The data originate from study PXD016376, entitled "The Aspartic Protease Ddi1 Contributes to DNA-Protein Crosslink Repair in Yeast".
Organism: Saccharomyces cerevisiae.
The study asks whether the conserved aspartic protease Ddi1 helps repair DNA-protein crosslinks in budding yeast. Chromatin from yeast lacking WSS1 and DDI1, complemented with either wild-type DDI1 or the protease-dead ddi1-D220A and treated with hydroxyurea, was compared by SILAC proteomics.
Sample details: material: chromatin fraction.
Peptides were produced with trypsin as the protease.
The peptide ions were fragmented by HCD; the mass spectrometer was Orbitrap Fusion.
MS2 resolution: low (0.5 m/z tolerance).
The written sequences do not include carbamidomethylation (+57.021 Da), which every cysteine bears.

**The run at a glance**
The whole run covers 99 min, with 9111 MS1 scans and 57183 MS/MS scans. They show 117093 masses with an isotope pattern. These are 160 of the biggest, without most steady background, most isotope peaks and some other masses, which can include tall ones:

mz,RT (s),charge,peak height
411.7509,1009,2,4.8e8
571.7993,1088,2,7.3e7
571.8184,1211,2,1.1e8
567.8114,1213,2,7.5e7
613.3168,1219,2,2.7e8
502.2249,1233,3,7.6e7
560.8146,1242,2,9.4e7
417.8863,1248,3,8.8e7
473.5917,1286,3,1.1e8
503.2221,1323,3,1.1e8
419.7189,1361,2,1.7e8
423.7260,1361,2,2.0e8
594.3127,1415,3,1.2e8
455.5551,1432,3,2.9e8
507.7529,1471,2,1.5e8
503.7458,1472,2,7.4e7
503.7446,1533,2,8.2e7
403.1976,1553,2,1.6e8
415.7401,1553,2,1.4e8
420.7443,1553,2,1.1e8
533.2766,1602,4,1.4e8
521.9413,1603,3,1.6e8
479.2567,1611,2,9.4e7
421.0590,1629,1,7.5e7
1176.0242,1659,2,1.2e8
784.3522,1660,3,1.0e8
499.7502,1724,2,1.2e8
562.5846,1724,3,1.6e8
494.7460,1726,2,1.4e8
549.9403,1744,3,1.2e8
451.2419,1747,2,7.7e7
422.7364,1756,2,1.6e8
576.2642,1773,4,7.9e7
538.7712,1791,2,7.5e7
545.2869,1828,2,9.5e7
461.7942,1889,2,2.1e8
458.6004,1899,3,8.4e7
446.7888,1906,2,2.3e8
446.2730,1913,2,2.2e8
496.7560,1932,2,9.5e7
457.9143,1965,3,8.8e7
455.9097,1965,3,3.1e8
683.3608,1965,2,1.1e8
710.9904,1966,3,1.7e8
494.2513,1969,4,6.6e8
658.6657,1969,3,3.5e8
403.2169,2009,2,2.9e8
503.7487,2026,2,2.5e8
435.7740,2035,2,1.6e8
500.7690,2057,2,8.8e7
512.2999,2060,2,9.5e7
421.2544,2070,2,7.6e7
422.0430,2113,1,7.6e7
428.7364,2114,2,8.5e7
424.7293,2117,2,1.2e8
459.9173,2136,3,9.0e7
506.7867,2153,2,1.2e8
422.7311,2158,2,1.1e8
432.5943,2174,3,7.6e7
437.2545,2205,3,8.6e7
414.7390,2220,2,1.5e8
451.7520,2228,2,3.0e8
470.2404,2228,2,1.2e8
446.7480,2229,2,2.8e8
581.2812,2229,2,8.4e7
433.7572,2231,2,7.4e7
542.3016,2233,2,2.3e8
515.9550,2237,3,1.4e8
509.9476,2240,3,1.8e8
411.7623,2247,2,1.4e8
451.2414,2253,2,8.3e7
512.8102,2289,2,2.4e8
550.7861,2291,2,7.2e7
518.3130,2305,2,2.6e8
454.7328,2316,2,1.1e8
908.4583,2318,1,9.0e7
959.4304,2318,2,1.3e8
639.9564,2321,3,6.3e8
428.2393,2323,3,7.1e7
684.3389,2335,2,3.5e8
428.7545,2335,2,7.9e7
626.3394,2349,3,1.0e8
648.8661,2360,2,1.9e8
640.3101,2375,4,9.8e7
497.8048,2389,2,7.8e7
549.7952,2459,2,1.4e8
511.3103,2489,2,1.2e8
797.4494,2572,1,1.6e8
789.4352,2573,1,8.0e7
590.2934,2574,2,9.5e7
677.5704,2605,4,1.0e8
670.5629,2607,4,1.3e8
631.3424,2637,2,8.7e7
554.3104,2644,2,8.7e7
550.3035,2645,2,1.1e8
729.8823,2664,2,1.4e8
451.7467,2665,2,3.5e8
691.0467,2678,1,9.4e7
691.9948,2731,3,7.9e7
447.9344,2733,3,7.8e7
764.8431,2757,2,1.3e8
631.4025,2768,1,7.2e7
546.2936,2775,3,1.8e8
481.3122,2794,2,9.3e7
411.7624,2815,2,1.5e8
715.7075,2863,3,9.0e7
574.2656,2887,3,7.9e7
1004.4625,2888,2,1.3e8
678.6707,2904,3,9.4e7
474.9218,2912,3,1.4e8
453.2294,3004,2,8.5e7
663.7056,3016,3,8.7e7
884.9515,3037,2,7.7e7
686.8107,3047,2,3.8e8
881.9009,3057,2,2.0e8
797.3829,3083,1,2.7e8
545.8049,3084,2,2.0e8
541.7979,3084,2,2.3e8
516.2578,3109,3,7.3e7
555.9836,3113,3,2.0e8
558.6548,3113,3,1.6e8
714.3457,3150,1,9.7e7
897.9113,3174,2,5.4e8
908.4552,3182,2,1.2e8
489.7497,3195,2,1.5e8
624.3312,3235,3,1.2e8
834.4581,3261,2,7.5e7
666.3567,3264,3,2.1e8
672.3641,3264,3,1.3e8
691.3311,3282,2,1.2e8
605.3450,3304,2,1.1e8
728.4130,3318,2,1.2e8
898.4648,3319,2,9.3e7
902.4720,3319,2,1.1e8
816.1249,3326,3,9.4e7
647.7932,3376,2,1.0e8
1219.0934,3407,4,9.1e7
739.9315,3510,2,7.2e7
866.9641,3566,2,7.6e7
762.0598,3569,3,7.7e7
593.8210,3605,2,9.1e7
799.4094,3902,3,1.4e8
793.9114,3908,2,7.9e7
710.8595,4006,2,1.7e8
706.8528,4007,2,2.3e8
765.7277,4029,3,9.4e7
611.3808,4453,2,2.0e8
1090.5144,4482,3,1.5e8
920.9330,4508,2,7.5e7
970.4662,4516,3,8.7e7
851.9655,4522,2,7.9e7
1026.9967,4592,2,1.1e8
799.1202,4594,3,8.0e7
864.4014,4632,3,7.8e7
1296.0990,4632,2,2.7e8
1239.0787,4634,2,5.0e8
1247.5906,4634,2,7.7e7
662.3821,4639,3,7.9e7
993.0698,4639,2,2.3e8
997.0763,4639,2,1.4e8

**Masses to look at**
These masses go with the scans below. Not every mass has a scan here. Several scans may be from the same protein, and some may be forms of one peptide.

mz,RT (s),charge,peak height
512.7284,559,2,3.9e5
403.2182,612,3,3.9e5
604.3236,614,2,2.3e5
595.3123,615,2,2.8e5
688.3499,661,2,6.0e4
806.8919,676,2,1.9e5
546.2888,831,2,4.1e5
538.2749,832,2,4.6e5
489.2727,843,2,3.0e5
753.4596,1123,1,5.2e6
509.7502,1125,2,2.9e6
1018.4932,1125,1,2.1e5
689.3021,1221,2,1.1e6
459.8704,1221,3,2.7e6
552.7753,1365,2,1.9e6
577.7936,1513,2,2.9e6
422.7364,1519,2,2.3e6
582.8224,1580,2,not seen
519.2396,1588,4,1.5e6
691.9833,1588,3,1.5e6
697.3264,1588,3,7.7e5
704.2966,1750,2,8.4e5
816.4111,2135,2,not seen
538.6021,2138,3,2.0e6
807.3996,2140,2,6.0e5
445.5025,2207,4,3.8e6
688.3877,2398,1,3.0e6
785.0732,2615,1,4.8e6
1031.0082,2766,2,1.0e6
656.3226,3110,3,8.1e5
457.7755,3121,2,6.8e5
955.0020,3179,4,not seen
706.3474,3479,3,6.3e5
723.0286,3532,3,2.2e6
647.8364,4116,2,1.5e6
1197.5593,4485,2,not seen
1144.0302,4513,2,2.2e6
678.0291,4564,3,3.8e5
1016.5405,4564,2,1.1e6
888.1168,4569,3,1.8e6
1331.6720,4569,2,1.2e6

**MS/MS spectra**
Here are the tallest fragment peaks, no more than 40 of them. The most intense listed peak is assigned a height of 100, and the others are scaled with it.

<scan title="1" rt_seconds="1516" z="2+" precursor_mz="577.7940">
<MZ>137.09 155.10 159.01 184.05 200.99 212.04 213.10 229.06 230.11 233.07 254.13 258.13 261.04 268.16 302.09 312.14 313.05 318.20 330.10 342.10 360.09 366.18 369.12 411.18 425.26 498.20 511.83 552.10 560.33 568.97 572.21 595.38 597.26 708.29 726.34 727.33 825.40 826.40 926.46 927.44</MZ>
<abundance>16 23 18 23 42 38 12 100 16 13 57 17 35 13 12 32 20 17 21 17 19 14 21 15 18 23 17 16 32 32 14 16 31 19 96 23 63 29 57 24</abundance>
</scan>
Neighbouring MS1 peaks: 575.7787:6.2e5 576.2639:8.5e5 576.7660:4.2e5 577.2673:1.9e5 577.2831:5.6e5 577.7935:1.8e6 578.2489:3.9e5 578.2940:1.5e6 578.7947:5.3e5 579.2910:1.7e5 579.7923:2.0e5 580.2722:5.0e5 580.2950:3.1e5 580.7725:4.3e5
Ranking:
1. NNTVEVEDVK[Label:13C(6)15N(2)]	0.99
From: RuvB-like protein 2 (RVB2, Q12464)
Peak annotations: y1+ at 155.10; y2+ at 254.13; y3+ at 369.12; y4+ at 498.20; y5+ at 597.26; y6+ at 726.34; y7+ at 825.40; y8+ at 926.46; b2+ at 229.06; b3+ at 330.10; y1-H2O+ at 137.09; y6-H2O+ at 708.29; b2-NH3+ at 212.04; b3-H2O+ at 312.14; b4-H2O+ at 411.18; a2+ at 200.99; a3+ at 302.09; prec-H2O++ at 568.97; y6+ 13C at 727.33; y7+ 13C at 826.40; y8+ 13C at 927.44

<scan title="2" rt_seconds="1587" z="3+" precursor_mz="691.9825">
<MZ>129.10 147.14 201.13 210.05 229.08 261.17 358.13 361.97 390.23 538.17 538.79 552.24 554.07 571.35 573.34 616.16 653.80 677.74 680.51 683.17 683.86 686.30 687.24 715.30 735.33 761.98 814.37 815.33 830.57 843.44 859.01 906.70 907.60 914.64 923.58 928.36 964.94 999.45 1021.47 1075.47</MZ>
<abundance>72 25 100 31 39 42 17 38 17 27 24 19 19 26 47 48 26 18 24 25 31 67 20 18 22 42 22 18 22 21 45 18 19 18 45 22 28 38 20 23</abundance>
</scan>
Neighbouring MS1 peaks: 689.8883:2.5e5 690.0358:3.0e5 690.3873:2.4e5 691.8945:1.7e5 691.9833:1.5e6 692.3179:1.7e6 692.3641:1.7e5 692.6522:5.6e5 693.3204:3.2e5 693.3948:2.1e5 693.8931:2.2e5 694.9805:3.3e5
Ranking:
1. DLEGHYVNAPDKTEDENK	0.99
From: Actin-like protein ARP8 (ARP8, Q12386)
Peak annotations: y1+ at 147.14; y2+ at 261.17; y3+ at 390.23; y6+ at 735.33; y9+ at 1075.47; y9++ at 538.17; y12++ at 680.51; y13++ at 761.98; y14++ at 830.57; y14+++ at 554.07; y15++ at 859.01; y16++ at 923.58; y16+++ at 616.16; y17+++ at 653.80; b2+ at 229.08; b3+ at 358.13; b5+ at 552.24; b6+ at 715.30; b7+ at 814.37; b8+ at 928.36; b9+ at 999.45; b16++ at 907.60; y1-H2O+ at 129.10; y16-H2O++ at 914.64; a2+ at 201.13; y15+++ or y10++ at 573.34; prec-H2O+++ at 686.30

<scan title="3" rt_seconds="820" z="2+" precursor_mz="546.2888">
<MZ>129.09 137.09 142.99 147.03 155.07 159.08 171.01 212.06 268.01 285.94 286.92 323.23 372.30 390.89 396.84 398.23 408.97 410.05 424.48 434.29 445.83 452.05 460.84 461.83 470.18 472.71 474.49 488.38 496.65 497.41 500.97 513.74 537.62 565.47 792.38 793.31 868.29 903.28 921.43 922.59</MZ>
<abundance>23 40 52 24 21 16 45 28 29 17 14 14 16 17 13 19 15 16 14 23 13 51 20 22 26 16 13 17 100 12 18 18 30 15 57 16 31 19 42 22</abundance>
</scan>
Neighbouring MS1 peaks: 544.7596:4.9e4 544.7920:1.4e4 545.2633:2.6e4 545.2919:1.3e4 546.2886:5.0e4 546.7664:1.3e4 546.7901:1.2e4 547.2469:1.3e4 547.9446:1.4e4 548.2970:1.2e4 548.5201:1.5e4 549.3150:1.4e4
Ranking:
1. VAEWK[Label:13C(6)15N(2)]EEGK[Label:13C(6)15N(2)]	0.99
From: RuvB-like protein 2 (RVB2, Q12464)
Peak annotations: y1+ at 155.07; y2+ at 212.06; y4+ at 470.18; y6+ at 792.38; y6++ at 396.84; y7+ at 921.43; y8++ at 496.65; b2+ at 171.01; y1-H2O+ at 137.09; y3-H2O+ at 323.23; a2+ at 142.99; W immonium at 159.08; y6+ 13C at 793.31; y7+ 13C at 922.59

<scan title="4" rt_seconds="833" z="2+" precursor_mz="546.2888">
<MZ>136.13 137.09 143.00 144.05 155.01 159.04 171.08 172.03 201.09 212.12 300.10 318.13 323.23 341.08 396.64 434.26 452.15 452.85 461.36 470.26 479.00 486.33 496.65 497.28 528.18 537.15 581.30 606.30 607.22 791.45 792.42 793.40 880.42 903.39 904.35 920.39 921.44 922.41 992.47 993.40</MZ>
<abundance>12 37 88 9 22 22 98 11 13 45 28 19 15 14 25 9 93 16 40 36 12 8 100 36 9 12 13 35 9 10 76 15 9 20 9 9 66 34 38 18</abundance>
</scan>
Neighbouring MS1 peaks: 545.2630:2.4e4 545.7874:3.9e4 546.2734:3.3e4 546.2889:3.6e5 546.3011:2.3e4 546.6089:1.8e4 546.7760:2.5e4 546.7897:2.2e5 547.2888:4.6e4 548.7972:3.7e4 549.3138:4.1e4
Same precursor as scan 3 and at about the same time. The peaks in common include that scan's b2+, y1+, y2+, y4+, y6+, y6++, y7+ and y8++.
Ranking:
1. VAEWK[Label:13C(6)15N(2)]EEGK[Label:13C(6)15N(2)]	0.99
From: RuvB-like protein 2 (RVB2, Q12464)
Peak annotations: y1+ at 155.01; y2+ at 212.12; y3+ at 341.08; y4+ at 470.26; y5+ at 606.30; y6+ at 792.42; y6++ at 396.64; y7+ at 921.44; y7++ at 461.36; y8+ at 992.47; y8++ at 496.65; b2+ at 171.08; b3+ at 300.10; b4+ at 486.33; b7+ at 880.42; y1-H2O+ at 137.09; y3-H2O+ at 323.23; y7-H2O+ at 903.39; b8-NH3+ at 920.39; a2+ at 143.00; prec-H2O++ at 537.15; W immonium at 159.04; y5+ 13C at 607.22; y6+ 13C at 793.40; y7-H2O+ 13C at 904.35; y7+ 13C at 922.41; y8+ 13C at 993.40

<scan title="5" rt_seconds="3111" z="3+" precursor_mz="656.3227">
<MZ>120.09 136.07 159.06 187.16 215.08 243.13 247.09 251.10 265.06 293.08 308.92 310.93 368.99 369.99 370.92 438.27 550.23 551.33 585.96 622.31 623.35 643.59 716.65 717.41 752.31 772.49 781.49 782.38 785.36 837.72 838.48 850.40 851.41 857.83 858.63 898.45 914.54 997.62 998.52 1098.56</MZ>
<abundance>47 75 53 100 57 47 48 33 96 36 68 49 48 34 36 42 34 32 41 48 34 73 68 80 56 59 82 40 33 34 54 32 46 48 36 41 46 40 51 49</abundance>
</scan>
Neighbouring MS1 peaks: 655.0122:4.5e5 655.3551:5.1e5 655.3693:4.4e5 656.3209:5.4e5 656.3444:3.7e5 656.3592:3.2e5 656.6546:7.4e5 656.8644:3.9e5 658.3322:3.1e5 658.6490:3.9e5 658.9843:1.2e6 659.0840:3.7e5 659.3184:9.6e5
Ranking:
1. EYLEFDATFVESNTR[Label:13C(6)15N(4)]K[Label:13C(6)15N(2)]	0.99
From: Suppressor protein STM1 (STM1, P39015)
Peak annotations: y6+ at 752.31; y7+ at 851.41; y8+ at 998.52; y9++ at 550.23; y10++ at 585.96; y11++ at 643.59; y13++ at 781.49; y14++ at 837.72; b2+ at 293.08; a2+ at 265.06; b12++ or y12++ at 716.65; F immonium at 120.09; Y immonium at 136.07

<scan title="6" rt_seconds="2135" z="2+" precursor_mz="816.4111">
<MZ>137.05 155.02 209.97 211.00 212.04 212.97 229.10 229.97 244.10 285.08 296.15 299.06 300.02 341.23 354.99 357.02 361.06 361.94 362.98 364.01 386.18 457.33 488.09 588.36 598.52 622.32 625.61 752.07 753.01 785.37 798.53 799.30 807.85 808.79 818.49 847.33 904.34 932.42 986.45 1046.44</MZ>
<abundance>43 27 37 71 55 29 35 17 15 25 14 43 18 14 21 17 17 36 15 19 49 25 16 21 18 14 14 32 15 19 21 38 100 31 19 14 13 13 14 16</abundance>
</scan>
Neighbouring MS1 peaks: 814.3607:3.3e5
Ranking:
1. ER[Label:13C(6)15N(4)]LNVYFNEASSGK[Label:13C(6)15N(2)]	0.99
From: Tubulin beta chain (TUB2, P02557)
Peak annotations: y1+ at 155.02; y3+ at 299.06; y4+ at 386.18; y5+ at 457.33; y8+ at 847.33; y13++ at 752.07; b2+ at 296.15; b5+ at 622.32; b6+ at 785.37; b7+ at 932.42; b8+ at 1046.44; b9++ at 588.36; y1-H2O+ at 137.05

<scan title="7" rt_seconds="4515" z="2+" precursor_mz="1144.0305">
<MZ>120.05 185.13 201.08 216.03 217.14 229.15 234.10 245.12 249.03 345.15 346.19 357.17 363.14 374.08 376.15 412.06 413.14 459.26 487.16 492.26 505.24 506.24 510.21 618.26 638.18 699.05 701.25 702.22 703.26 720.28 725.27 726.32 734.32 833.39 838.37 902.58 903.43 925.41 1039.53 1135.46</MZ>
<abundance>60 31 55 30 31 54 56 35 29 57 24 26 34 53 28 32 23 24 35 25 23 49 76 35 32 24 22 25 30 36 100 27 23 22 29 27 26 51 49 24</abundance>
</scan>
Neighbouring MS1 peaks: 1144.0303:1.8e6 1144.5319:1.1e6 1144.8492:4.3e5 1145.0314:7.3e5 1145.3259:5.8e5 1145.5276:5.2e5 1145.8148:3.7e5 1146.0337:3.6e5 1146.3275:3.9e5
Ranking:
1. DLFTNELNDWNSLSQFESK	0.99
From: Actin-like protein ARP8 (ARP8, Q12386)
Peak annotations: y2+ at 234.10; y3+ at 363.14; y4+ at 510.21; y5+ at 638.18; y6+ at 725.27; y7+ at 838.37; y8+ at 925.41; y9+ at 1039.53; b2+ at 229.15; b3+ at 376.15; b6+ at 720.28; b7+ at 833.39; y3-H2O+ at 345.15; y4-H2O+ at 492.26; b4-H2O+ at 459.26; b6-H2O+ at 702.22; b6-NH3+ at 703.26; a2+ at 201.08; F immonium at 120.05; y6+ 13C at 726.32

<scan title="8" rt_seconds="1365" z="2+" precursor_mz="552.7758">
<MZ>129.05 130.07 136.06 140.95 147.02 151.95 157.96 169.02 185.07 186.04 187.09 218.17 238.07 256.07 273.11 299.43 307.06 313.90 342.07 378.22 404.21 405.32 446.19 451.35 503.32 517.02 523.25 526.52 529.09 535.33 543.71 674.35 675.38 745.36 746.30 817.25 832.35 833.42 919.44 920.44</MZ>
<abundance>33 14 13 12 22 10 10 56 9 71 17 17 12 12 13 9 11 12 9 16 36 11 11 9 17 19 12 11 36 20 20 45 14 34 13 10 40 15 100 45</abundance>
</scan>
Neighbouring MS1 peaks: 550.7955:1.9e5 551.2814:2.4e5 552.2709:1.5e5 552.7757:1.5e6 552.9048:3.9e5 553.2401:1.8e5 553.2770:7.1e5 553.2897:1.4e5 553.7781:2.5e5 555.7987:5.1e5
Ranking:
1. GQSSAGNVWAK	0.99
From: Tubulin beta chain (TUB2, P02557)
Peak annotations: y1+ at 147.02; y2+ at 218.17; y3+ at 404.21; y4+ at 503.32; y6+ at 674.35; y7+ at 745.36; y8+ at 832.35; y9+ at 919.44; b2+ at 186.04; b3+ at 273.11; y1-H2O+ at 129.05; y9-H2O++ at 451.35; b2-NH3+ at 169.02; b3-NH3+ at 256.07; b4-H2O+ at 342.07; a2+ at 157.96; prec-H2O++ at 543.71; y3+ 13C at 405.32; y6+ 13C at 675.38; y7+ 13C at 746.30; y8+ 13C at 833.42; y9+ 13C at 920.44

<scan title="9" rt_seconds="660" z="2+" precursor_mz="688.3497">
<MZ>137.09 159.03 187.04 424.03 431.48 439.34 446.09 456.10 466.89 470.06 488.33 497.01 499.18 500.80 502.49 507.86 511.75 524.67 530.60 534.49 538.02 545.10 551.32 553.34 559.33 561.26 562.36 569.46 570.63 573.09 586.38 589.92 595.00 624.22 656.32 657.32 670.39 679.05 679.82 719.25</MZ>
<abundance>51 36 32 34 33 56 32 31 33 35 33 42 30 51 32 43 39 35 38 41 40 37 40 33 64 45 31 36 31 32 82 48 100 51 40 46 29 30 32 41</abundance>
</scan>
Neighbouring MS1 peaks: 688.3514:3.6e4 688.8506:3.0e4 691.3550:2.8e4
Ranking:
1. SVPR[Label:13C(6)15N(4)]PGDASNTEK[Label:13C(6)15N(2)]	0.45
From: Ribulose-phosphate 3-epimerase (RPE1, P46969), if the peptide is right
Peak annotations: y4+ at 499.18; y5+ at 586.38; y6+ at 657.32; b2+ at 187.04; b7+ at 719.25; y1-H2O+ at 137.09; a2+ at 159.03

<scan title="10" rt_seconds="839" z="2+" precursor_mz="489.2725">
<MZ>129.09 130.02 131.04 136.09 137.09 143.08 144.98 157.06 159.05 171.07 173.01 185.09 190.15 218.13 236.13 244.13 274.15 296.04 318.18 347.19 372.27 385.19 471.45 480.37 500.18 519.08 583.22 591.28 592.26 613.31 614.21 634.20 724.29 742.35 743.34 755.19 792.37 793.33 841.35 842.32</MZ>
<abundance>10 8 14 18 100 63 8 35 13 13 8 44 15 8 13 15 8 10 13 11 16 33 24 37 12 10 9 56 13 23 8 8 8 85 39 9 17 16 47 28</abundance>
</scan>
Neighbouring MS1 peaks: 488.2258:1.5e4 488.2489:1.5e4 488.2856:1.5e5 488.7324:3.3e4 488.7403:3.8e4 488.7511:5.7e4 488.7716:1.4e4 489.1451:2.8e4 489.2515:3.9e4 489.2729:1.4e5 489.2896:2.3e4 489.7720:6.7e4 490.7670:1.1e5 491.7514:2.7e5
Ranking:
1. K[Label:13C(6)15N(2)]VELDAER[Label:13C(6)15N(4)]	0.99
From: Suppressor protein STM1 (STM1, P39015)
Peak annotations: y1+ at 185.09; y3+ at 385.19; y4+ at 500.18; y5+ at 613.31; y6+ at 742.35; y7+ at 841.35; b2+ at 236.13; y2-H2O+ at 296.04; y6-H2O+ at 724.29; b2-H2O+ at 218.13; b3-H2O+ at 347.19; prec-H2O++ at 480.37; y5+ 13C at 614.21; y6+ 13C at 743.34; y7+ 13C at 842.32

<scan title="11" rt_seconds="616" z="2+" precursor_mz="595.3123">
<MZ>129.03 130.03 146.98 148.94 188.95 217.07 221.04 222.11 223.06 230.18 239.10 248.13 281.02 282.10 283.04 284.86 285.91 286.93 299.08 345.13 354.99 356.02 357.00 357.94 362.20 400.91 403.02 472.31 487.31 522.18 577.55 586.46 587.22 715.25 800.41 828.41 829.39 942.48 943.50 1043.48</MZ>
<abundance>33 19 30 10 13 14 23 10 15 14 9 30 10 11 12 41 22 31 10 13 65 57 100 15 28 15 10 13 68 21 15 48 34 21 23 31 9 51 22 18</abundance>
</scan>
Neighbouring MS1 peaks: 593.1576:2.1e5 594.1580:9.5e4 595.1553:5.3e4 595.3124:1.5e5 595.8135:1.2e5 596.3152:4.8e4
Ranking:
1. SEVRDQINTK	0.99
From: RuvB-like protein 2 (RVB2, Q12464)
Peak annotations: y1+ at 146.98; y2+ at 248.13; y3+ at 362.20; y8++ at 487.31; b2+ at 217.07; b4+ at 472.31; b6+ at 715.25; b7+ at 828.41; b8+ at 942.48; b9+ at 1043.48; b9++ at 522.18; y1-H2O+ at 129.03; y2-H2O+ at 230.18; y3-NH3+ at 345.13; b3-NH3+ at 299.08; a2+ at 188.95; a7+ at 800.41; prec-H2O++ at 586.46; b7+ 13C at 829.39; b8+ 13C at 943.50

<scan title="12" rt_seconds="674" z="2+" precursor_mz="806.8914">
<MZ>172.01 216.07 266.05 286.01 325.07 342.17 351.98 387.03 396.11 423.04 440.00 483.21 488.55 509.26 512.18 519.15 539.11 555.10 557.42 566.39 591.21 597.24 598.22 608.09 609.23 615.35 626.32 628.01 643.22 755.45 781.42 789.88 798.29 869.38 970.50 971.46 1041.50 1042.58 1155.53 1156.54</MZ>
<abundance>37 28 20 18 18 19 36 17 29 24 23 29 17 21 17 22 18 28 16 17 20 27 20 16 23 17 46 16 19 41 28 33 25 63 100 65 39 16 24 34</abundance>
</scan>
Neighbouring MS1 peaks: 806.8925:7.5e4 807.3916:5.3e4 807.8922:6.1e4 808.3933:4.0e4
Ranking:
1. GNNTANATNSANTVQK[Label:13C(6)15N(2)]	0.99
From: Suppressor protein STM1 (STM1, P39015)
Peak annotations: y4+ at 483.21; y5+ at 597.24; y7+ at 755.45; y8+ at 869.38; y9+ at 970.50; y10+ at 1041.50; y11+ at 1155.53; b2+ at 172.01; b3+ at 286.01; b4+ at 387.03; b7+ at 643.22; y2-NH3+ at 266.05; y10-H2O++ at 512.18; b5-H2O+ at 440.00; b6-NH3+ at 555.10; y9+ 13C at 971.46; y10+ 13C at 1042.58

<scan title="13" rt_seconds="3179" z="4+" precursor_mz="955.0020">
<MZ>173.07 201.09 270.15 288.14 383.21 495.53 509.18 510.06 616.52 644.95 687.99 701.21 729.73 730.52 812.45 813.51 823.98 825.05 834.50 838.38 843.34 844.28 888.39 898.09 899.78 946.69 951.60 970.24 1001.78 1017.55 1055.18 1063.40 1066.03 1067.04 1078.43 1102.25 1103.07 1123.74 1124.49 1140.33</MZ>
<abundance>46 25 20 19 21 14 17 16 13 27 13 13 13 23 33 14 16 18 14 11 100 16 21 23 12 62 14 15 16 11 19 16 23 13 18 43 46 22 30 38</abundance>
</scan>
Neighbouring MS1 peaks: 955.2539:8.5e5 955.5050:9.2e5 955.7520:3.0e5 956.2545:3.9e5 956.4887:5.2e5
Ranking:
1. SLSLIAAHSHITGLGLDENLQPR[Label:13C(6)15N(4)]PTSEGMVGQLQAR[Label:13C(6)15N(4)]	0.90
From: RuvB-like protein 2 (RVB2, Q12464)
Peak annotations: y15++ at 823.98; y18++ at 1001.78; y19++ at 1066.03; y20++ at 1123.74; y30+++ at 1078.43; y31+++ at 1102.25; b2+ at 201.09; b3+ at 288.14; b10+ at 1017.55; b10++ at 509.18; b12++ at 616.52; b13++ at 644.95; b23+++ at 812.45; y9-H2O+ at 951.60; b3-H2O+ at 270.15; b4-H2O+ at 383.21; a2+ at 173.07

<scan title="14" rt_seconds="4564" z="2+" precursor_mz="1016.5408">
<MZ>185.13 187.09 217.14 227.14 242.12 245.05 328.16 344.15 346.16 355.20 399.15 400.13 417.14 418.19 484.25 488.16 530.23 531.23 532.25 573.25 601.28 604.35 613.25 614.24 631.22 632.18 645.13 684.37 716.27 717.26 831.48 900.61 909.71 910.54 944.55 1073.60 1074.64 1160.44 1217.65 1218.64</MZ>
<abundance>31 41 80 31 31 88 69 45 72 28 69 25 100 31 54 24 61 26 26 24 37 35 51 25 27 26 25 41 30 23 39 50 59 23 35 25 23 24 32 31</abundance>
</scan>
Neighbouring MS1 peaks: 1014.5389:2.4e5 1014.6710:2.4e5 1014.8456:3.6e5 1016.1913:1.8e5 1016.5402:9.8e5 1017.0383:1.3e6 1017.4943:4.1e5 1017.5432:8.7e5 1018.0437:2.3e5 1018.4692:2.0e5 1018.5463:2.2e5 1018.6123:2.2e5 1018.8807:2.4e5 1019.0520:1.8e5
Ranking:
1. DVPFTAIAGSEIFSLELSK[Label:13C(6)15N(2)]	0.99
From: RuvB-like protein 2 (RVB2, Q12464)
Peak annotations: y2+ at 242.12; y3+ at 355.20; y4+ at 484.25; y6+ at 684.37; y7+ at 831.48; y8+ at 944.55; y9+ at 1073.60; y10+ at 1160.44; y11+ at 1217.65; y12++ at 645.13; y17++ at 909.71; b6+ at 631.22; b6-H2O+ at 613.25; a2+ at 187.09; b6-H2O+ 13C at 614.24; y11+ 13C at 1218.64

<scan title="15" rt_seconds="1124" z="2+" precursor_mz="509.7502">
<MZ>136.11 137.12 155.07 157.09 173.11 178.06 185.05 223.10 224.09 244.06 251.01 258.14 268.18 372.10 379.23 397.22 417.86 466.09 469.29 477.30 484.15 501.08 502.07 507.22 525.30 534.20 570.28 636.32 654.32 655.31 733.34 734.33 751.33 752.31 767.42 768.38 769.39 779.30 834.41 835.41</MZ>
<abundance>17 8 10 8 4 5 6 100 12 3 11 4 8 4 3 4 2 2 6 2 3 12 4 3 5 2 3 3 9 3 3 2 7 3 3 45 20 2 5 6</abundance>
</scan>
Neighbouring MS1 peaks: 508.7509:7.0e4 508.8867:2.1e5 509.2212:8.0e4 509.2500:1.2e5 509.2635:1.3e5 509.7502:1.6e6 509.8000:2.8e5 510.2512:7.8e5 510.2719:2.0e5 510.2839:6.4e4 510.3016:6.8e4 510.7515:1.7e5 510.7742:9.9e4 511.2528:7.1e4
Ranking:
1. SYNEQEIK[Label:13C(6)15N(2)]	0.99
From: RuvB-like protein 2 (RVB2, Q12464)
Peak annotations: y1+ at 155.07; y2+ at 268.18; y3+ at 397.22; y4+ at 525.30; y5+ at 654.32; y6+ at 768.38; b2+ at 251.01; y3-H2O+ at 379.23; y4-H2O+ at 507.22; y5-H2O+ at 636.32; b6-H2O+ at 733.34; a2+ at 223.10; Y immonium at 136.11; y5+ 13C at 655.31; y6+ 13C at 769.39

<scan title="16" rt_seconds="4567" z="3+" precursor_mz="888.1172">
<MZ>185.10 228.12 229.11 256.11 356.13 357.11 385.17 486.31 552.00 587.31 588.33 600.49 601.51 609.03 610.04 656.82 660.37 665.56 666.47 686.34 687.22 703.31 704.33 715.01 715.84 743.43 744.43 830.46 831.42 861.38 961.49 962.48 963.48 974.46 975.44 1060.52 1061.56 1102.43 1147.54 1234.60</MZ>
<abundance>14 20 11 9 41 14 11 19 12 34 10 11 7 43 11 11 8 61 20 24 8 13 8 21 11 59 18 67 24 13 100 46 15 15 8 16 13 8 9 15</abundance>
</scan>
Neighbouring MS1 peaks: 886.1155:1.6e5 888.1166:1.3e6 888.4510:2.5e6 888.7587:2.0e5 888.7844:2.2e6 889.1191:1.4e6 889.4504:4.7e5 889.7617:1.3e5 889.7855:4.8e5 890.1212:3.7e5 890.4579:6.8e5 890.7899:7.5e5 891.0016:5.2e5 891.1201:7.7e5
Ranking:
1. LNQPSYGDLNNLVSSVMSGVTTSLR[Label:13C(6)15N(4)]	0.99
From: Tubulin beta chain (TUB2, P02557)
Peak annotations: y1+ at 185.10; y3+ at 385.17; y4+ at 486.31; y5+ at 587.31; y6+ at 686.34; y7+ at 743.43; y8+ at 830.46; y9+ at 961.49; y10+ at 1060.52; y11+ at 1147.54; y12+ at 1234.60; b2+ at 228.12; b3+ at 356.13; b6+ at 703.31; b10+ at 1102.43; b12++ at 665.56; y12-H2O++ or b11++ at 609.03; b13++ or y14-H2O++ at 715.01; b3+ 13C at 357.11; y5+ 13C at 588.33; y6+ 13C at 687.22; y7+ 13C at 744.43; y8+ 13C at 831.42; y9+ 13C at 962.48; y10+ 13C at 1061.56

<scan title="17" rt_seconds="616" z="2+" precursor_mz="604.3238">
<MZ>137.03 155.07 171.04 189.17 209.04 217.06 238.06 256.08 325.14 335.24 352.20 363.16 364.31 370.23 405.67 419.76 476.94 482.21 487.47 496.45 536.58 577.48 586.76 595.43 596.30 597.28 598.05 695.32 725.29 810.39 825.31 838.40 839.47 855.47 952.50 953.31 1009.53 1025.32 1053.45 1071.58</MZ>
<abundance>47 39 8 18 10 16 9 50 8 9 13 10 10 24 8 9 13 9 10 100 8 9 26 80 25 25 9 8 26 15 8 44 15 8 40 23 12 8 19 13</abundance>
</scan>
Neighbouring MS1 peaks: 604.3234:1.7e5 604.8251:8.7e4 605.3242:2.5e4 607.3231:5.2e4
Ranking:
1. SEVR[Label:13C(6)15N(4)]DQINTK[Label:13C(6)15N(2)]	0.99
From: RuvB-like protein 2 (RVB2, Q12464)
Peak annotations: y1+ at 155.07; y2+ at 256.08; y3+ at 370.23; y8++ at 496.45; b2+ at 217.06; b4+ at 482.21; b5+ at 597.28; b6+ at 725.29; b6++ at 363.16; b7+ at 838.40; b7++ at 419.76; b8+ at 952.50; b8++ at 476.94; b9+ at 1053.45; y1-H2O+ at 137.03; y2-H2O+ at 238.06; y3-H2O+ at 352.20; a2+ at 189.17; a7+ at 810.39; prec-H2O++ at 595.43; b7+ 13C at 839.47; b8+ 13C at 953.31

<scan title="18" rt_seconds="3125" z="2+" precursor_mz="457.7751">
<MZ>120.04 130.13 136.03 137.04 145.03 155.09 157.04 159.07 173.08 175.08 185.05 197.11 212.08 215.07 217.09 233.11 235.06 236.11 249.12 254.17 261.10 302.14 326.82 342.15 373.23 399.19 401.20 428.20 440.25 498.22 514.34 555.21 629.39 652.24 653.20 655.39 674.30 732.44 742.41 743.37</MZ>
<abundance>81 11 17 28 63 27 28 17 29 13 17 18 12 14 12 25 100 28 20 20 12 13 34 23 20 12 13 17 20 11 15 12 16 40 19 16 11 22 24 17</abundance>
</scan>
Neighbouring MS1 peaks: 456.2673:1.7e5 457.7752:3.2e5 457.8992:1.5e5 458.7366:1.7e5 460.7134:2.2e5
Ranking:
1. TALDLFVK[Label:13C(6)15N(2)]	0.99
From: RNA polymerase-associated protein CTR9 (CTR9, P89105)
Peak annotations: y2+ at 254.17; y5+ at 629.39; b2+ at 173.08; y1-H2O+ at 137.04; a2+ at 145.03; y1+ or b2-H2O+ at 155.09; y3+ or b4+ at 401.20; y4+ or b5+ at 514.34; y6+ or b7-H2O+ at 742.41; F immonium at 120.04

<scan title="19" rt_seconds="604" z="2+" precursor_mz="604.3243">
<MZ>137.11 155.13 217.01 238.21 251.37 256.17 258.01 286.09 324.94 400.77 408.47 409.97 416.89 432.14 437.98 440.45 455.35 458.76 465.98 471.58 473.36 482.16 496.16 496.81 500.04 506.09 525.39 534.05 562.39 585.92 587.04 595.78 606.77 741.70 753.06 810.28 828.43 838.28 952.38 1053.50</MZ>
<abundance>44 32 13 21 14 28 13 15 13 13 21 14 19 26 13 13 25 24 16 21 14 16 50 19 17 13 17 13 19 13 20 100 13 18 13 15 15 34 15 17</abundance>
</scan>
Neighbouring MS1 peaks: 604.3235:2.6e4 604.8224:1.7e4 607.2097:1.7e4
Same precursor as scan 17 and at about the same time. Shared peaks include that scan's b2+, b4+, b7+, b8+, b9+, y1+, y2+ and y8++.
Ranking:
1. SEVR[Label:13C(6)15N(4)]DQINTK[Label:13C(6)15N(2)]	0.99
From: RuvB-like protein 2 (RVB2, Q12464)
Peak annotations: y1+ at 155.13; y2+ at 256.17; y8++ at 496.16; b2+ at 217.01; b4+ at 482.16; b7+ at 838.28; b8+ at 952.38; b9+ at 1053.50; y1-H2O+ at 137.11; y2-H2O+ at 238.21

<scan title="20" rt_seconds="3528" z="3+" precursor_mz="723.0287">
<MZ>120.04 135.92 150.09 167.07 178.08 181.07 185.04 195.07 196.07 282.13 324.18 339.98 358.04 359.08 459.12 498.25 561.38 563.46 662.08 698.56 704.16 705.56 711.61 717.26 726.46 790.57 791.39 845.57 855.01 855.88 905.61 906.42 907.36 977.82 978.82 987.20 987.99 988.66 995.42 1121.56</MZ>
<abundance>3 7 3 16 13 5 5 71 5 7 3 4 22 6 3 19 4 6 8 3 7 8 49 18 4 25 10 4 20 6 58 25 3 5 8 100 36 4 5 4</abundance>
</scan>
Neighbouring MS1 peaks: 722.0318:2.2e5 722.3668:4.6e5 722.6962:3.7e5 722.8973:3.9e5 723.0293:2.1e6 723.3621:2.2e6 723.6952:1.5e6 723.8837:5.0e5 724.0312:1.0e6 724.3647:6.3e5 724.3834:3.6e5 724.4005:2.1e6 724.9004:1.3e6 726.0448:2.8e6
Ranking:
1. GHYTEGAELVDSVMDVIR[Label:13C(6)15N(4)]R[Label:13C(6)15N(4)]	0.99
From: Tubulin beta chain (TUB2, P02557)
Peak annotations: y1+ at 185.04; y4+ at 563.46; y4++ at 282.13; y8+ at 995.42; y8++ at 498.25; y11++ at 662.08; y12++ at 726.46; y14++ at 790.57; y15++ at 855.01; y16++ at 905.61; y17++ at 987.20; y18+++ at 704.16; b2+ at 195.07; b3+ at 358.04; b4+ at 459.12; b2-NH3+ at 178.08; a2+ or y1-H2O+ at 167.07; prec-H2O+++ at 717.26; Y immonium at 135.92; b3+ 13C at 359.08

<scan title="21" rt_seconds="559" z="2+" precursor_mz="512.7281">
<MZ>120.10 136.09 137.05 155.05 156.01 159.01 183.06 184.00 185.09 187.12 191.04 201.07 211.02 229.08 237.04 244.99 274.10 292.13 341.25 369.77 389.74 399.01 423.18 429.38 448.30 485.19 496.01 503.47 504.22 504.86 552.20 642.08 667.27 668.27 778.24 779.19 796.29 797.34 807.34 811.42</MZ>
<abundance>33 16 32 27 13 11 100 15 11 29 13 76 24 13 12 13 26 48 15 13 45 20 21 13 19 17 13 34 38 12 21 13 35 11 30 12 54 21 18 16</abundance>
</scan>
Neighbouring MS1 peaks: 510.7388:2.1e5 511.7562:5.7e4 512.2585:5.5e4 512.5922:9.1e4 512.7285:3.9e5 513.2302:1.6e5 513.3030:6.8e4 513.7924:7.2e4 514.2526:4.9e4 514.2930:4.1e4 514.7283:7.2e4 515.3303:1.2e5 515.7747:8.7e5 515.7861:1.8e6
Ranking:
1. EVEDEMHK[Label:13C(6)15N(2)]	0.99
From: Tubulin beta chain (TUB2, P02557)
Peak annotations: y1+ at 155.05; y2+ at 292.13; y3+ at 423.18; y4+ at 552.20; y5+ at 667.27; y6+ at 796.29; y7++ at 448.30; b2+ at 229.08; y1-H2O+ at 137.05; y2-H2O+ at 274.10; y6-H2O+ at 778.24; b2-H2O+ at 211.02; a2+ at 201.07; prec-H2O++ at 503.47; y5+ 13C at 668.27; y6-H2O+ 13C at 779.19; y6+ 13C at 797.34

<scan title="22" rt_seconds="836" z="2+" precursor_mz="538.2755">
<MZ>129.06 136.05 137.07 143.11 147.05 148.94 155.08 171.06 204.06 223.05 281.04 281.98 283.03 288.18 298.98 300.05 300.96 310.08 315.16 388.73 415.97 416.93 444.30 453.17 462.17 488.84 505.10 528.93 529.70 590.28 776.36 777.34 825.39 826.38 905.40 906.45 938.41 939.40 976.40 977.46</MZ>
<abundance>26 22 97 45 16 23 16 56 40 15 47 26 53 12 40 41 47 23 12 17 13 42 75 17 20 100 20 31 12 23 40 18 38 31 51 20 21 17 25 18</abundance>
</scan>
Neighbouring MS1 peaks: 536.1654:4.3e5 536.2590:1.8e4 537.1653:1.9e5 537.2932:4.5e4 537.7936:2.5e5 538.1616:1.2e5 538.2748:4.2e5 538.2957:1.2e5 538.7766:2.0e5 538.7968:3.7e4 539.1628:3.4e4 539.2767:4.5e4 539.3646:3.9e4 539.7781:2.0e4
Relative to scan 3, this peptide measures about 16.03 Da lighter. The peaks in common include scan 3's b2+. Moved by the same mass, divided by the ion's charge: that scan's y6+ to 776.36, y6++ to 388.73, y7+ to 905.40, y8++ to 488.84.
Ranking:
1. VAEWKEEGK	0.99
From: RuvB-like protein 2 (RVB2, Q12464)
Peak annotations: y1+ at 147.05; y2+ at 204.06; y4+ at 462.17; y5+ at 590.28; y6+ at 776.36; y6++ at 388.73; y7+ at 905.40; y7++ at 453.17; y8+ at 976.40; y8++ at 488.84; b2+ at 171.06; b3+ at 300.05; y1-H2O+ at 129.06; y3-H2O+ at 315.16; a2+ at 143.11; prec-H2O++ at 528.93; y6+ 13C at 777.34; y7+ 13C at 906.45; y8+ 13C at 977.46

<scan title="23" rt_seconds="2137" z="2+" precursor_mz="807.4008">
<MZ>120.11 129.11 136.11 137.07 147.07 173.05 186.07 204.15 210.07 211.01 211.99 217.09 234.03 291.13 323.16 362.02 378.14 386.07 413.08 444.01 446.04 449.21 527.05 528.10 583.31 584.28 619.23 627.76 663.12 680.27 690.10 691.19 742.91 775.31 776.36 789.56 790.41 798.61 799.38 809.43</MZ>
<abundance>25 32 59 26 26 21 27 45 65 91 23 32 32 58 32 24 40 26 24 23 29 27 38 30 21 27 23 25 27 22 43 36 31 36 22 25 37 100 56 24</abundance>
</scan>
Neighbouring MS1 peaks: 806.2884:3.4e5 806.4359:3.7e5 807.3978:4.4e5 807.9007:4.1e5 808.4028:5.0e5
Ranking:
1. ERLNVYFNEASSGK	0.99
From: Tubulin beta chain (TUB2, P02557)
Peak annotations: y1+ at 147.07; y2+ at 204.15; y3+ at 291.13; y4+ at 378.14; y5+ at 449.21; y13++ at 742.91; b6+ at 775.31; b9++ at 583.31; y1-H2O+ at 129.11; y2-H2O+ at 186.07; a5+ at 584.28; prec-H2O++ at 798.61; F immonium at 120.11; Y immonium at 136.11; b6+ 13C at 776.36

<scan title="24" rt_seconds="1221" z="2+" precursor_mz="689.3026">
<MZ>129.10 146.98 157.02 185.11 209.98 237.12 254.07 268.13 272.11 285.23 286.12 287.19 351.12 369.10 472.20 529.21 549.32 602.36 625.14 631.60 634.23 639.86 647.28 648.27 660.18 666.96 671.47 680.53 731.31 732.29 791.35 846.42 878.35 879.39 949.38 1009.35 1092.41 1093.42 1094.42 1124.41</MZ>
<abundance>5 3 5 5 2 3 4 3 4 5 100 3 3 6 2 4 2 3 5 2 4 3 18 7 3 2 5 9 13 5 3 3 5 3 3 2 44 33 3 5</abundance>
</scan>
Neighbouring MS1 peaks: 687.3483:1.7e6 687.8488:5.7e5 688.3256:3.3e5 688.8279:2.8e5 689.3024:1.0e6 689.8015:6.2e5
Ranking:
1. SR[Label:13C(6)15N(4)]DYDAMGADTR[Label:13C(6)15N(4)]	0.99
From: RuvB-like protein 2 (RVB2, Q12464)
Peak annotations: y1+ at 185.11; y2+ at 286.12; y4+ at 472.20; y5+ at 529.21; y6+ at 660.18; y7+ at 731.31; y8+ at 846.42; y9+ at 1009.35; y10+ at 1124.41; b2+ at 254.07; b3+ at 369.10; b5+ at 647.28; b10+ at 1092.41; y2-H2O+ at 268.13; b2-NH3+ at 237.12; b3-H2O+ at 351.12; a8+ at 878.35; a9+ at 949.38; prec-H2O++ at 680.53; b5+ 13C at 648.27; y7+ 13C at 732.29; b10+ 13C at 1093.42

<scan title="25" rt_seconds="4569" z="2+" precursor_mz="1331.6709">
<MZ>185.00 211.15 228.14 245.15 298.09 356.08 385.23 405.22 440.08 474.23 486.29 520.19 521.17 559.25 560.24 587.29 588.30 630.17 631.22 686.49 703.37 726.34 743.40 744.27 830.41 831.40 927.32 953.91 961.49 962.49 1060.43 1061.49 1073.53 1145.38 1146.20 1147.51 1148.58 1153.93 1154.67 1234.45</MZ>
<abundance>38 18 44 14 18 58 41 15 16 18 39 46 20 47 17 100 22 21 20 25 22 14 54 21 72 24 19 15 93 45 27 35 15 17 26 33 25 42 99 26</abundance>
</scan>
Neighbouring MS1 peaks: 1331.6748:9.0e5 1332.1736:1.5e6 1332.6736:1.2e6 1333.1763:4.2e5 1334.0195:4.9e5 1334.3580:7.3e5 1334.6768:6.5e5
The same neutral mass as scan 16, at another charge and at about the same time. The peaks in common include scan 16's y5+, y6+, y7+, y8+, y9+, y10+, y11+ and y12+.
Ranking:
1. LNQPSYGDLNNLVSSVMSGVTTSLR[Label:13C(6)15N(4)]	0.99
From: Tubulin beta chain (TUB2, P02557)
Peak annotations: y1+ at 185.00; y2+ at 298.09; y3+ at 385.23; y4+ at 486.29; y5+ at 587.29; y6+ at 686.49; y7+ at 743.40; y8+ at 830.41; y9+ at 961.49; y10+ at 1060.43; y11+ at 1147.51; y12+ at 1234.45; y22++ at 1153.93; b2+ at 228.14; b3+ at 356.08; b6+ at 703.37; y7-NH3+ at 726.34; b2-NH3+ at 211.15; y5+ 13C at 588.30; y7+ 13C at 744.27; y8+ 13C at 831.40; y9+ 13C at 962.49; y11+ 13C at 1148.58

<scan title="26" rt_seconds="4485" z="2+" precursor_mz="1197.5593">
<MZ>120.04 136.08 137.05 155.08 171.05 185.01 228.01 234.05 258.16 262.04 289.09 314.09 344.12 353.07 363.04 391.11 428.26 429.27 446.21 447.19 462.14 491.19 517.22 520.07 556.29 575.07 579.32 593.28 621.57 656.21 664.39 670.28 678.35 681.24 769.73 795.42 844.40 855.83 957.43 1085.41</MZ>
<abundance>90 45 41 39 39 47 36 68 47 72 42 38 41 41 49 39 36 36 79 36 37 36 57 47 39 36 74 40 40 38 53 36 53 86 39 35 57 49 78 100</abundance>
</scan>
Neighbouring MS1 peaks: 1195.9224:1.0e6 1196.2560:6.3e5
Ranking:
1. NFTTFQDADVAVQLYNFMNR	0.90
From: Actin-like protein ARP8 (ARP8, Q12386)
Peak annotations: y2+ at 289.09; y5+ at 681.24; y6+ at 844.40; y7+ at 957.43; y8+ at 1085.41; b2+ at 262.04; b3+ at 363.04; a2+ at 234.05; F immonium at 120.04; Y immonium at 136.08

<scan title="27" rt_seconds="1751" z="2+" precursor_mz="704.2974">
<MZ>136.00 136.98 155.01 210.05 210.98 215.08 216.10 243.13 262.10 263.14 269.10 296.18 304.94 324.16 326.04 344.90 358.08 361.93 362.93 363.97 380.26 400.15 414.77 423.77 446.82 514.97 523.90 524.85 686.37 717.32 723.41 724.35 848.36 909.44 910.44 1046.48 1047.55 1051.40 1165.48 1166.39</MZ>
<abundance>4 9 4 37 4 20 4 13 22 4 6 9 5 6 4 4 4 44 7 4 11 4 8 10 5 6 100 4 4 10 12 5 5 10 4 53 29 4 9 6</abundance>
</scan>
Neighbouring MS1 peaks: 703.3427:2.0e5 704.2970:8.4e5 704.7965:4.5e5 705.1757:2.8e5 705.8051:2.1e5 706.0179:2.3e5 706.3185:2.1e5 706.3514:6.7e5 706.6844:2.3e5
Ranking:
1. IEDSDMSTEMNK[Label:13C(6)15N(2)]	0.90
From: RNA polymerase-associated protein CTR9 (CTR9, P89105)
Peak annotations: y1+ at 155.01; y2+ at 269.10; y3+ at 400.15; y6+ at 717.32; y7+ at 848.36; y10+ at 1165.48; b2+ at 243.13; b3+ at 358.08; y1-H2O+ at 136.98; a2+ at 215.08; y10+ 13C at 1166.39

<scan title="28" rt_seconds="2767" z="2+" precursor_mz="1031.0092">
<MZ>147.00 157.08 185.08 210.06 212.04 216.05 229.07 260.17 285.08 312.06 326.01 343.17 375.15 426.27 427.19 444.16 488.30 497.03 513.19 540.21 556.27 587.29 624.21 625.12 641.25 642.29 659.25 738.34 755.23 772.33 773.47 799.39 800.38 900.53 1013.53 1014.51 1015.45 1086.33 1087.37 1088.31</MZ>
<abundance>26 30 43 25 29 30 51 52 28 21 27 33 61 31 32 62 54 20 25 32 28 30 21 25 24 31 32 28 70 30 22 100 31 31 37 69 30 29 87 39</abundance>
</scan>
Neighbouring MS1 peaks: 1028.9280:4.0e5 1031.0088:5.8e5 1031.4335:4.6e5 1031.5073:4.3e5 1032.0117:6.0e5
Ranking:
1. NNNTSQISSTNTPDVIDLK	0.99
From: Actin-like protein ARP8 (ARP8, Q12386)
Peak annotations: y1+ at 147.00; y2+ at 260.17; y3+ at 375.15; y4+ at 488.30; y5+ at 587.29; y7+ at 799.39; y8+ at 900.53; y9+ at 1014.51; b2+ at 229.07; b3+ at 343.17; b4+ at 444.16; b6+ at 659.25; b7+ at 772.33; b2-NH3+ at 212.04; b3-NH3+ at 326.01; b4-NH3+ at 427.19; b5-H2O+ at 513.19; b6-H2O+ at 641.25; b6-NH3+ at 642.29; b7-NH3+ at 755.23; y7+ 13C at 800.38; y9+ 13C at 1015.45

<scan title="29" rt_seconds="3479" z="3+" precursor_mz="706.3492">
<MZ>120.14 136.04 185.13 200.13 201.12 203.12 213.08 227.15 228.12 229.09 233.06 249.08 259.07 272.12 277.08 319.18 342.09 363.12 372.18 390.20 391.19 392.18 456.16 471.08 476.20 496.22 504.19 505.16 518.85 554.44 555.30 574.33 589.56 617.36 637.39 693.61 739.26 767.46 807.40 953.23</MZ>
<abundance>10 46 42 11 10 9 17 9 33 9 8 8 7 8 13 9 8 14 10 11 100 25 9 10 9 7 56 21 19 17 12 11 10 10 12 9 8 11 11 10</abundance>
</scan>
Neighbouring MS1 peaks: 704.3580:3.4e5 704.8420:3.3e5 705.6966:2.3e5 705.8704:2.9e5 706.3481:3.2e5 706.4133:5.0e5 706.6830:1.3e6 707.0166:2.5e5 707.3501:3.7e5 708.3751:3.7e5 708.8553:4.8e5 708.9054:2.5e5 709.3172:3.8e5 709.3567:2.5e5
Ranking:
1. LVEELFITNSDWDVHGSR	0.99
From: Actin-like protein ARP8 (ARP8, Q12386)
Peak annotations: y3+ at 319.18; y4+ at 456.16; y11++ at 637.39; y12++ at 693.61; y13++ at 767.46; b2+ at 213.08; b3+ at 342.09; b4+ at 471.08; a2+ at 185.13; y16++ or y8-H2O+ at 953.23; F immonium at 120.14

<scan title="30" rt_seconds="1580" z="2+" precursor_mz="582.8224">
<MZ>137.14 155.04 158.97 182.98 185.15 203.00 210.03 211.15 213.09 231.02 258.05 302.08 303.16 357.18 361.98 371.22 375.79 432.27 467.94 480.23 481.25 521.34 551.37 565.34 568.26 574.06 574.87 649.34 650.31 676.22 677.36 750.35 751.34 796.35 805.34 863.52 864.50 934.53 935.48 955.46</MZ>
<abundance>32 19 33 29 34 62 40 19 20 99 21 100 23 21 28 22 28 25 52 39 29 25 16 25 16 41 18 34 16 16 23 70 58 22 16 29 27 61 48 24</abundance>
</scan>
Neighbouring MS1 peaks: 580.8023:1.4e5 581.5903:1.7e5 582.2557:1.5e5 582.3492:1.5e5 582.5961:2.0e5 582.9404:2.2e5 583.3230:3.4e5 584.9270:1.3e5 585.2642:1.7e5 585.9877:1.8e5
Ranking:
1. TEALTQAFRK	0.99
From: RuvB-like protein 2 (RVB2, Q12464)
Peak annotations: y2+ at 303.16; y4+ at 521.34; y5+ at 649.34; y6+ at 750.35; y6++ at 375.79; y7+ at 863.52; y8+ at 934.53; y8++ at 467.94; b2+ at 231.02; b3+ at 302.08; b2-H2O+ at 213.09; a2+ at 203.00; y3-H2O+ or y7++ at 432.27; prec-H2O++ at 574.06; y5+ 13C at 650.31

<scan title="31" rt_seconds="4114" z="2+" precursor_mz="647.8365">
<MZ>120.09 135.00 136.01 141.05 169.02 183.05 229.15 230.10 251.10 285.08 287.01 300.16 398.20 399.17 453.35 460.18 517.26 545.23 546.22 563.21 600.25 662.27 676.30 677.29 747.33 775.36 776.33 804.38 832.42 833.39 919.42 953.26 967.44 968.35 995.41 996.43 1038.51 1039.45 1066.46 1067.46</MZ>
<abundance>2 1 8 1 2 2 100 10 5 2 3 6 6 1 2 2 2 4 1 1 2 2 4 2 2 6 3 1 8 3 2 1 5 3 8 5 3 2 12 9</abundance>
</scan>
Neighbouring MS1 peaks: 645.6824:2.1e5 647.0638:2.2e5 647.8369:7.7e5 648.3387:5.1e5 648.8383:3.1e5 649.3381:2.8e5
Ranking:
1. LHFFMVGYAPL	0.99
From: Tubulin beta chain (TUB2, P02557)
Peak annotations: y2+ at 229.15; y3+ at 300.16; b2+ at 251.10; b3+ at 398.20; b4+ at 545.23; b5+ at 676.30; b6+ at 775.36; b7+ at 832.42; b8+ at 995.41; b9+ at 1066.46; a6+ at 747.33; a8+ at 967.44; a9+ at 1038.51; F immonium at 120.09; Y immonium at 136.01; b3+ 13C at 399.17; b4+ 13C at 546.22; b5+ 13C at 677.29; b6+ 13C at 776.33; b7+ 13C at 833.39; b8+ 13C at 996.43; b9+ 13C at 1067.46

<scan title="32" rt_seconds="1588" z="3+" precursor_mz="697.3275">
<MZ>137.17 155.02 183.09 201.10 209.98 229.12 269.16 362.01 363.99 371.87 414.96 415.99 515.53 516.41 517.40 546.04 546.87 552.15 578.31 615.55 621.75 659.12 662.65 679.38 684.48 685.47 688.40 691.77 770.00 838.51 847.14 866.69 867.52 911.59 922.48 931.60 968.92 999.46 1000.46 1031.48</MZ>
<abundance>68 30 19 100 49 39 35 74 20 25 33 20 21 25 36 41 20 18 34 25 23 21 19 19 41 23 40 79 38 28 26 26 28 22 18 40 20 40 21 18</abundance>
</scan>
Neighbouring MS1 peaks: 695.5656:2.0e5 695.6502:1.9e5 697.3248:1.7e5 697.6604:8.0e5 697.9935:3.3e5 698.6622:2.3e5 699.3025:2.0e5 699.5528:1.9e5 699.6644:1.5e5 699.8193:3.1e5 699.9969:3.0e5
Relative to scan 2, the neutral mass is about 16.03 Da heavier. The peaks in common include that scan's b2+, b5+ and b9+. Moved by the same mass, divided by the ion's charge: scan 2's y9++ to 546.04, y12++ to 688.40, y13++ to 770.00, y14++ to 838.51, y16++ to 931.60.
Ranking:
1. DLEGHYVNAPDK[Label:13C(6)15N(2)]TEDENK[Label:13C(6)15N(2)]	0.99
From: Actin-like protein ARP8 (ARP8, Q12386)
Peak annotations: y1+ at 155.02; y2+ at 269.16; y9++ at 546.04; y12++ at 688.40; y13++ at 770.00; y14++ at 838.51; y15+++ at 578.31; y16++ at 931.60; y17+++ at 659.12; b2+ at 229.12; b5+ at 552.15; b9+ at 999.46; b15++ at 847.14; b16++ at 911.59; b17++ at 968.92; y1-H2O+ at 137.17; y12-H2O++ at 679.38; y16-H2O++ at 922.48; a2+ at 201.10; b9+ 13C at 1000.46

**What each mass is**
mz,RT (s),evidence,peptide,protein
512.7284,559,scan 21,EVEDEMHK[Label:13C(6)15N(2)],TUB2
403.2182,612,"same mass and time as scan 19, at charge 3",SEVR[Label:13C(6)15N(4)]DQINTK[Label:13C(6)15N(2)],RVB2
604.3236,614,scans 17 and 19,SEVR[Label:13C(6)15N(4)]DQINTK[Label:13C(6)15N(2)],RVB2
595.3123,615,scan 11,SEVRDQINTK,RVB2
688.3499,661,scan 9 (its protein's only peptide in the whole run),SVPR[Label:13C(6)15N(4)]PGDASNTEK[Label:13C(6)15N(2)] (only a guess),"RPE1, if the peptide is right (rests on one peptide)"
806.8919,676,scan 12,GNNTANATNSANTVQK[Label:13C(6)15N(2)],STM1
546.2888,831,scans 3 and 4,VAEWK[Label:13C(6)15N(2)]EEGK[Label:13C(6)15N(2)],RVB2
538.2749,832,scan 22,VAEWKEEGK,RVB2
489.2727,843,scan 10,K[Label:13C(6)15N(2)]VELDAER[Label:13C(6)15N(4)],STM1
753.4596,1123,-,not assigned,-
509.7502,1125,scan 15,SYNEQEIK[Label:13C(6)15N(2)],RVB2
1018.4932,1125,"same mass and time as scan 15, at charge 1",SYNEQEIK[Label:13C(6)15N(2)],RVB2
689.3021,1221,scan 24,SR[Label:13C(6)15N(4)]DYDAMGADTR[Label:13C(6)15N(4)],RVB2
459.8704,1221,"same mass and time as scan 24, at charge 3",SR[Label:13C(6)15N(4)]DYDAMGADTR[Label:13C(6)15N(4)],RVB2
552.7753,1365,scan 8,GQSSAGNVWAK,TUB2
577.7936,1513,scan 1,NNTVEVEDVK[Label:13C(6)15N(2)],RVB2
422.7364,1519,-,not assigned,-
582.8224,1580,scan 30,TEALTQAFRK,RVB2
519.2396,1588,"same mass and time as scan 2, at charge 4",DLEGHYVNAPDKTEDENK,ARP8
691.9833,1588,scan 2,DLEGHYVNAPDKTEDENK,ARP8
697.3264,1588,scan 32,DLEGHYVNAPDK[Label:13C(6)15N(2)]TEDENK[Label:13C(6)15N(2)],ARP8
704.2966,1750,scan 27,IEDSDMSTEMNK[Label:13C(6)15N(2)],CTR9
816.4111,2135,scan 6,ER[Label:13C(6)15N(4)]LNVYFNEASSGK[Label:13C(6)15N(2)],TUB2
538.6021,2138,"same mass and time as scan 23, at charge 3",ERLNVYFNEASSGK,TUB2
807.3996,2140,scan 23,ERLNVYFNEASSGK,TUB2
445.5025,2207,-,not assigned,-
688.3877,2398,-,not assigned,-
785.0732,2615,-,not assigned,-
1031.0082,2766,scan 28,NNNTSQISSTNTPDVIDLK,ARP8
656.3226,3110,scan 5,EYLEFDATFVESNTR[Label:13C(6)15N(4)]K[Label:13C(6)15N(2)],STM1
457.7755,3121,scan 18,TALDLFVK[Label:13C(6)15N(2)],CTR9
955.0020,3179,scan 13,SLSLIAAHSHITGLGLDENLQPR[Label:13C(6)15N(4)]PTSEGMVGQLQAR[Label:13C(6)15N(4)],RVB2
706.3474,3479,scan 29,LVEELFITNSDWDVHGSR,ARP8
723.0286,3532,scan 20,GHYTEGAELVDSVMDVIR[Label:13C(6)15N(4)]R[Label:13C(6)15N(4)],TUB2
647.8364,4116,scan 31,LHFFMVGYAPL,TUB2
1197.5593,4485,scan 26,NFTTFQDADVAVQLYNFMNR,ARP8
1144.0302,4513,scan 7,DLFTNELNDWNSLSQFESK,ARP8
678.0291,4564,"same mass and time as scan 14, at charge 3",DVPFTAIAGSEIFSLELSK[Label:13C(6)15N(2)],RVB2
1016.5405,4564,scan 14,DVPFTAIAGSEIFSLELSK[Label:13C(6)15N(2)],RVB2
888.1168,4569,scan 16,LNQPSYGDLNNLVSSVMSGVTTSLR[Label:13C(6)15N(4)],TUB2
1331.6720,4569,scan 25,LNQPSYGDLNNLVSSVMSGVTTSLR[Label:13C(6)15N(4)],TUB2

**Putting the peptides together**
- Scans 1, 3, 4, 11, 13, 14, 15, 17, 19, 22, 24 and 30: 8 peptides of RuvB-like protein 2 (RVB2, Q12464). These scans cover residues 16-51, 95-123, 209-220, 267-285, 358-365 and 415-424 of its 471 residues.
- Scans 2, 7, 26, 28, 29 and 32: 5 peptides of Actin-like protein ARP8 (ARP8, Q12386). These scans cover residues 226-244, 568-587, 639-657, 776-793 and 854-871 of its 881 residues.
- Scans 5, 10 and 12: 3 peptides of Suppressor protein STM1 (STM1, P39015). These scans cover residues 171-178, 205-220 and 245-260 of its 273 residues.
- Scans 6, 8, 16, 20, 21, 23, 25 and 31: 6 peptides of Tubulin beta chain (TUB2, P02557). These scans cover residues 45-58, 93-122, 217-241, 263-273 and 325-332 of its 457 residues.
- Scans 18 and 27: 2 peptides of RNA polymerase-associated protein CTR9 (CTR9, P89105). These scans cover residues 589-600 and 800-807 of its 1077 residues.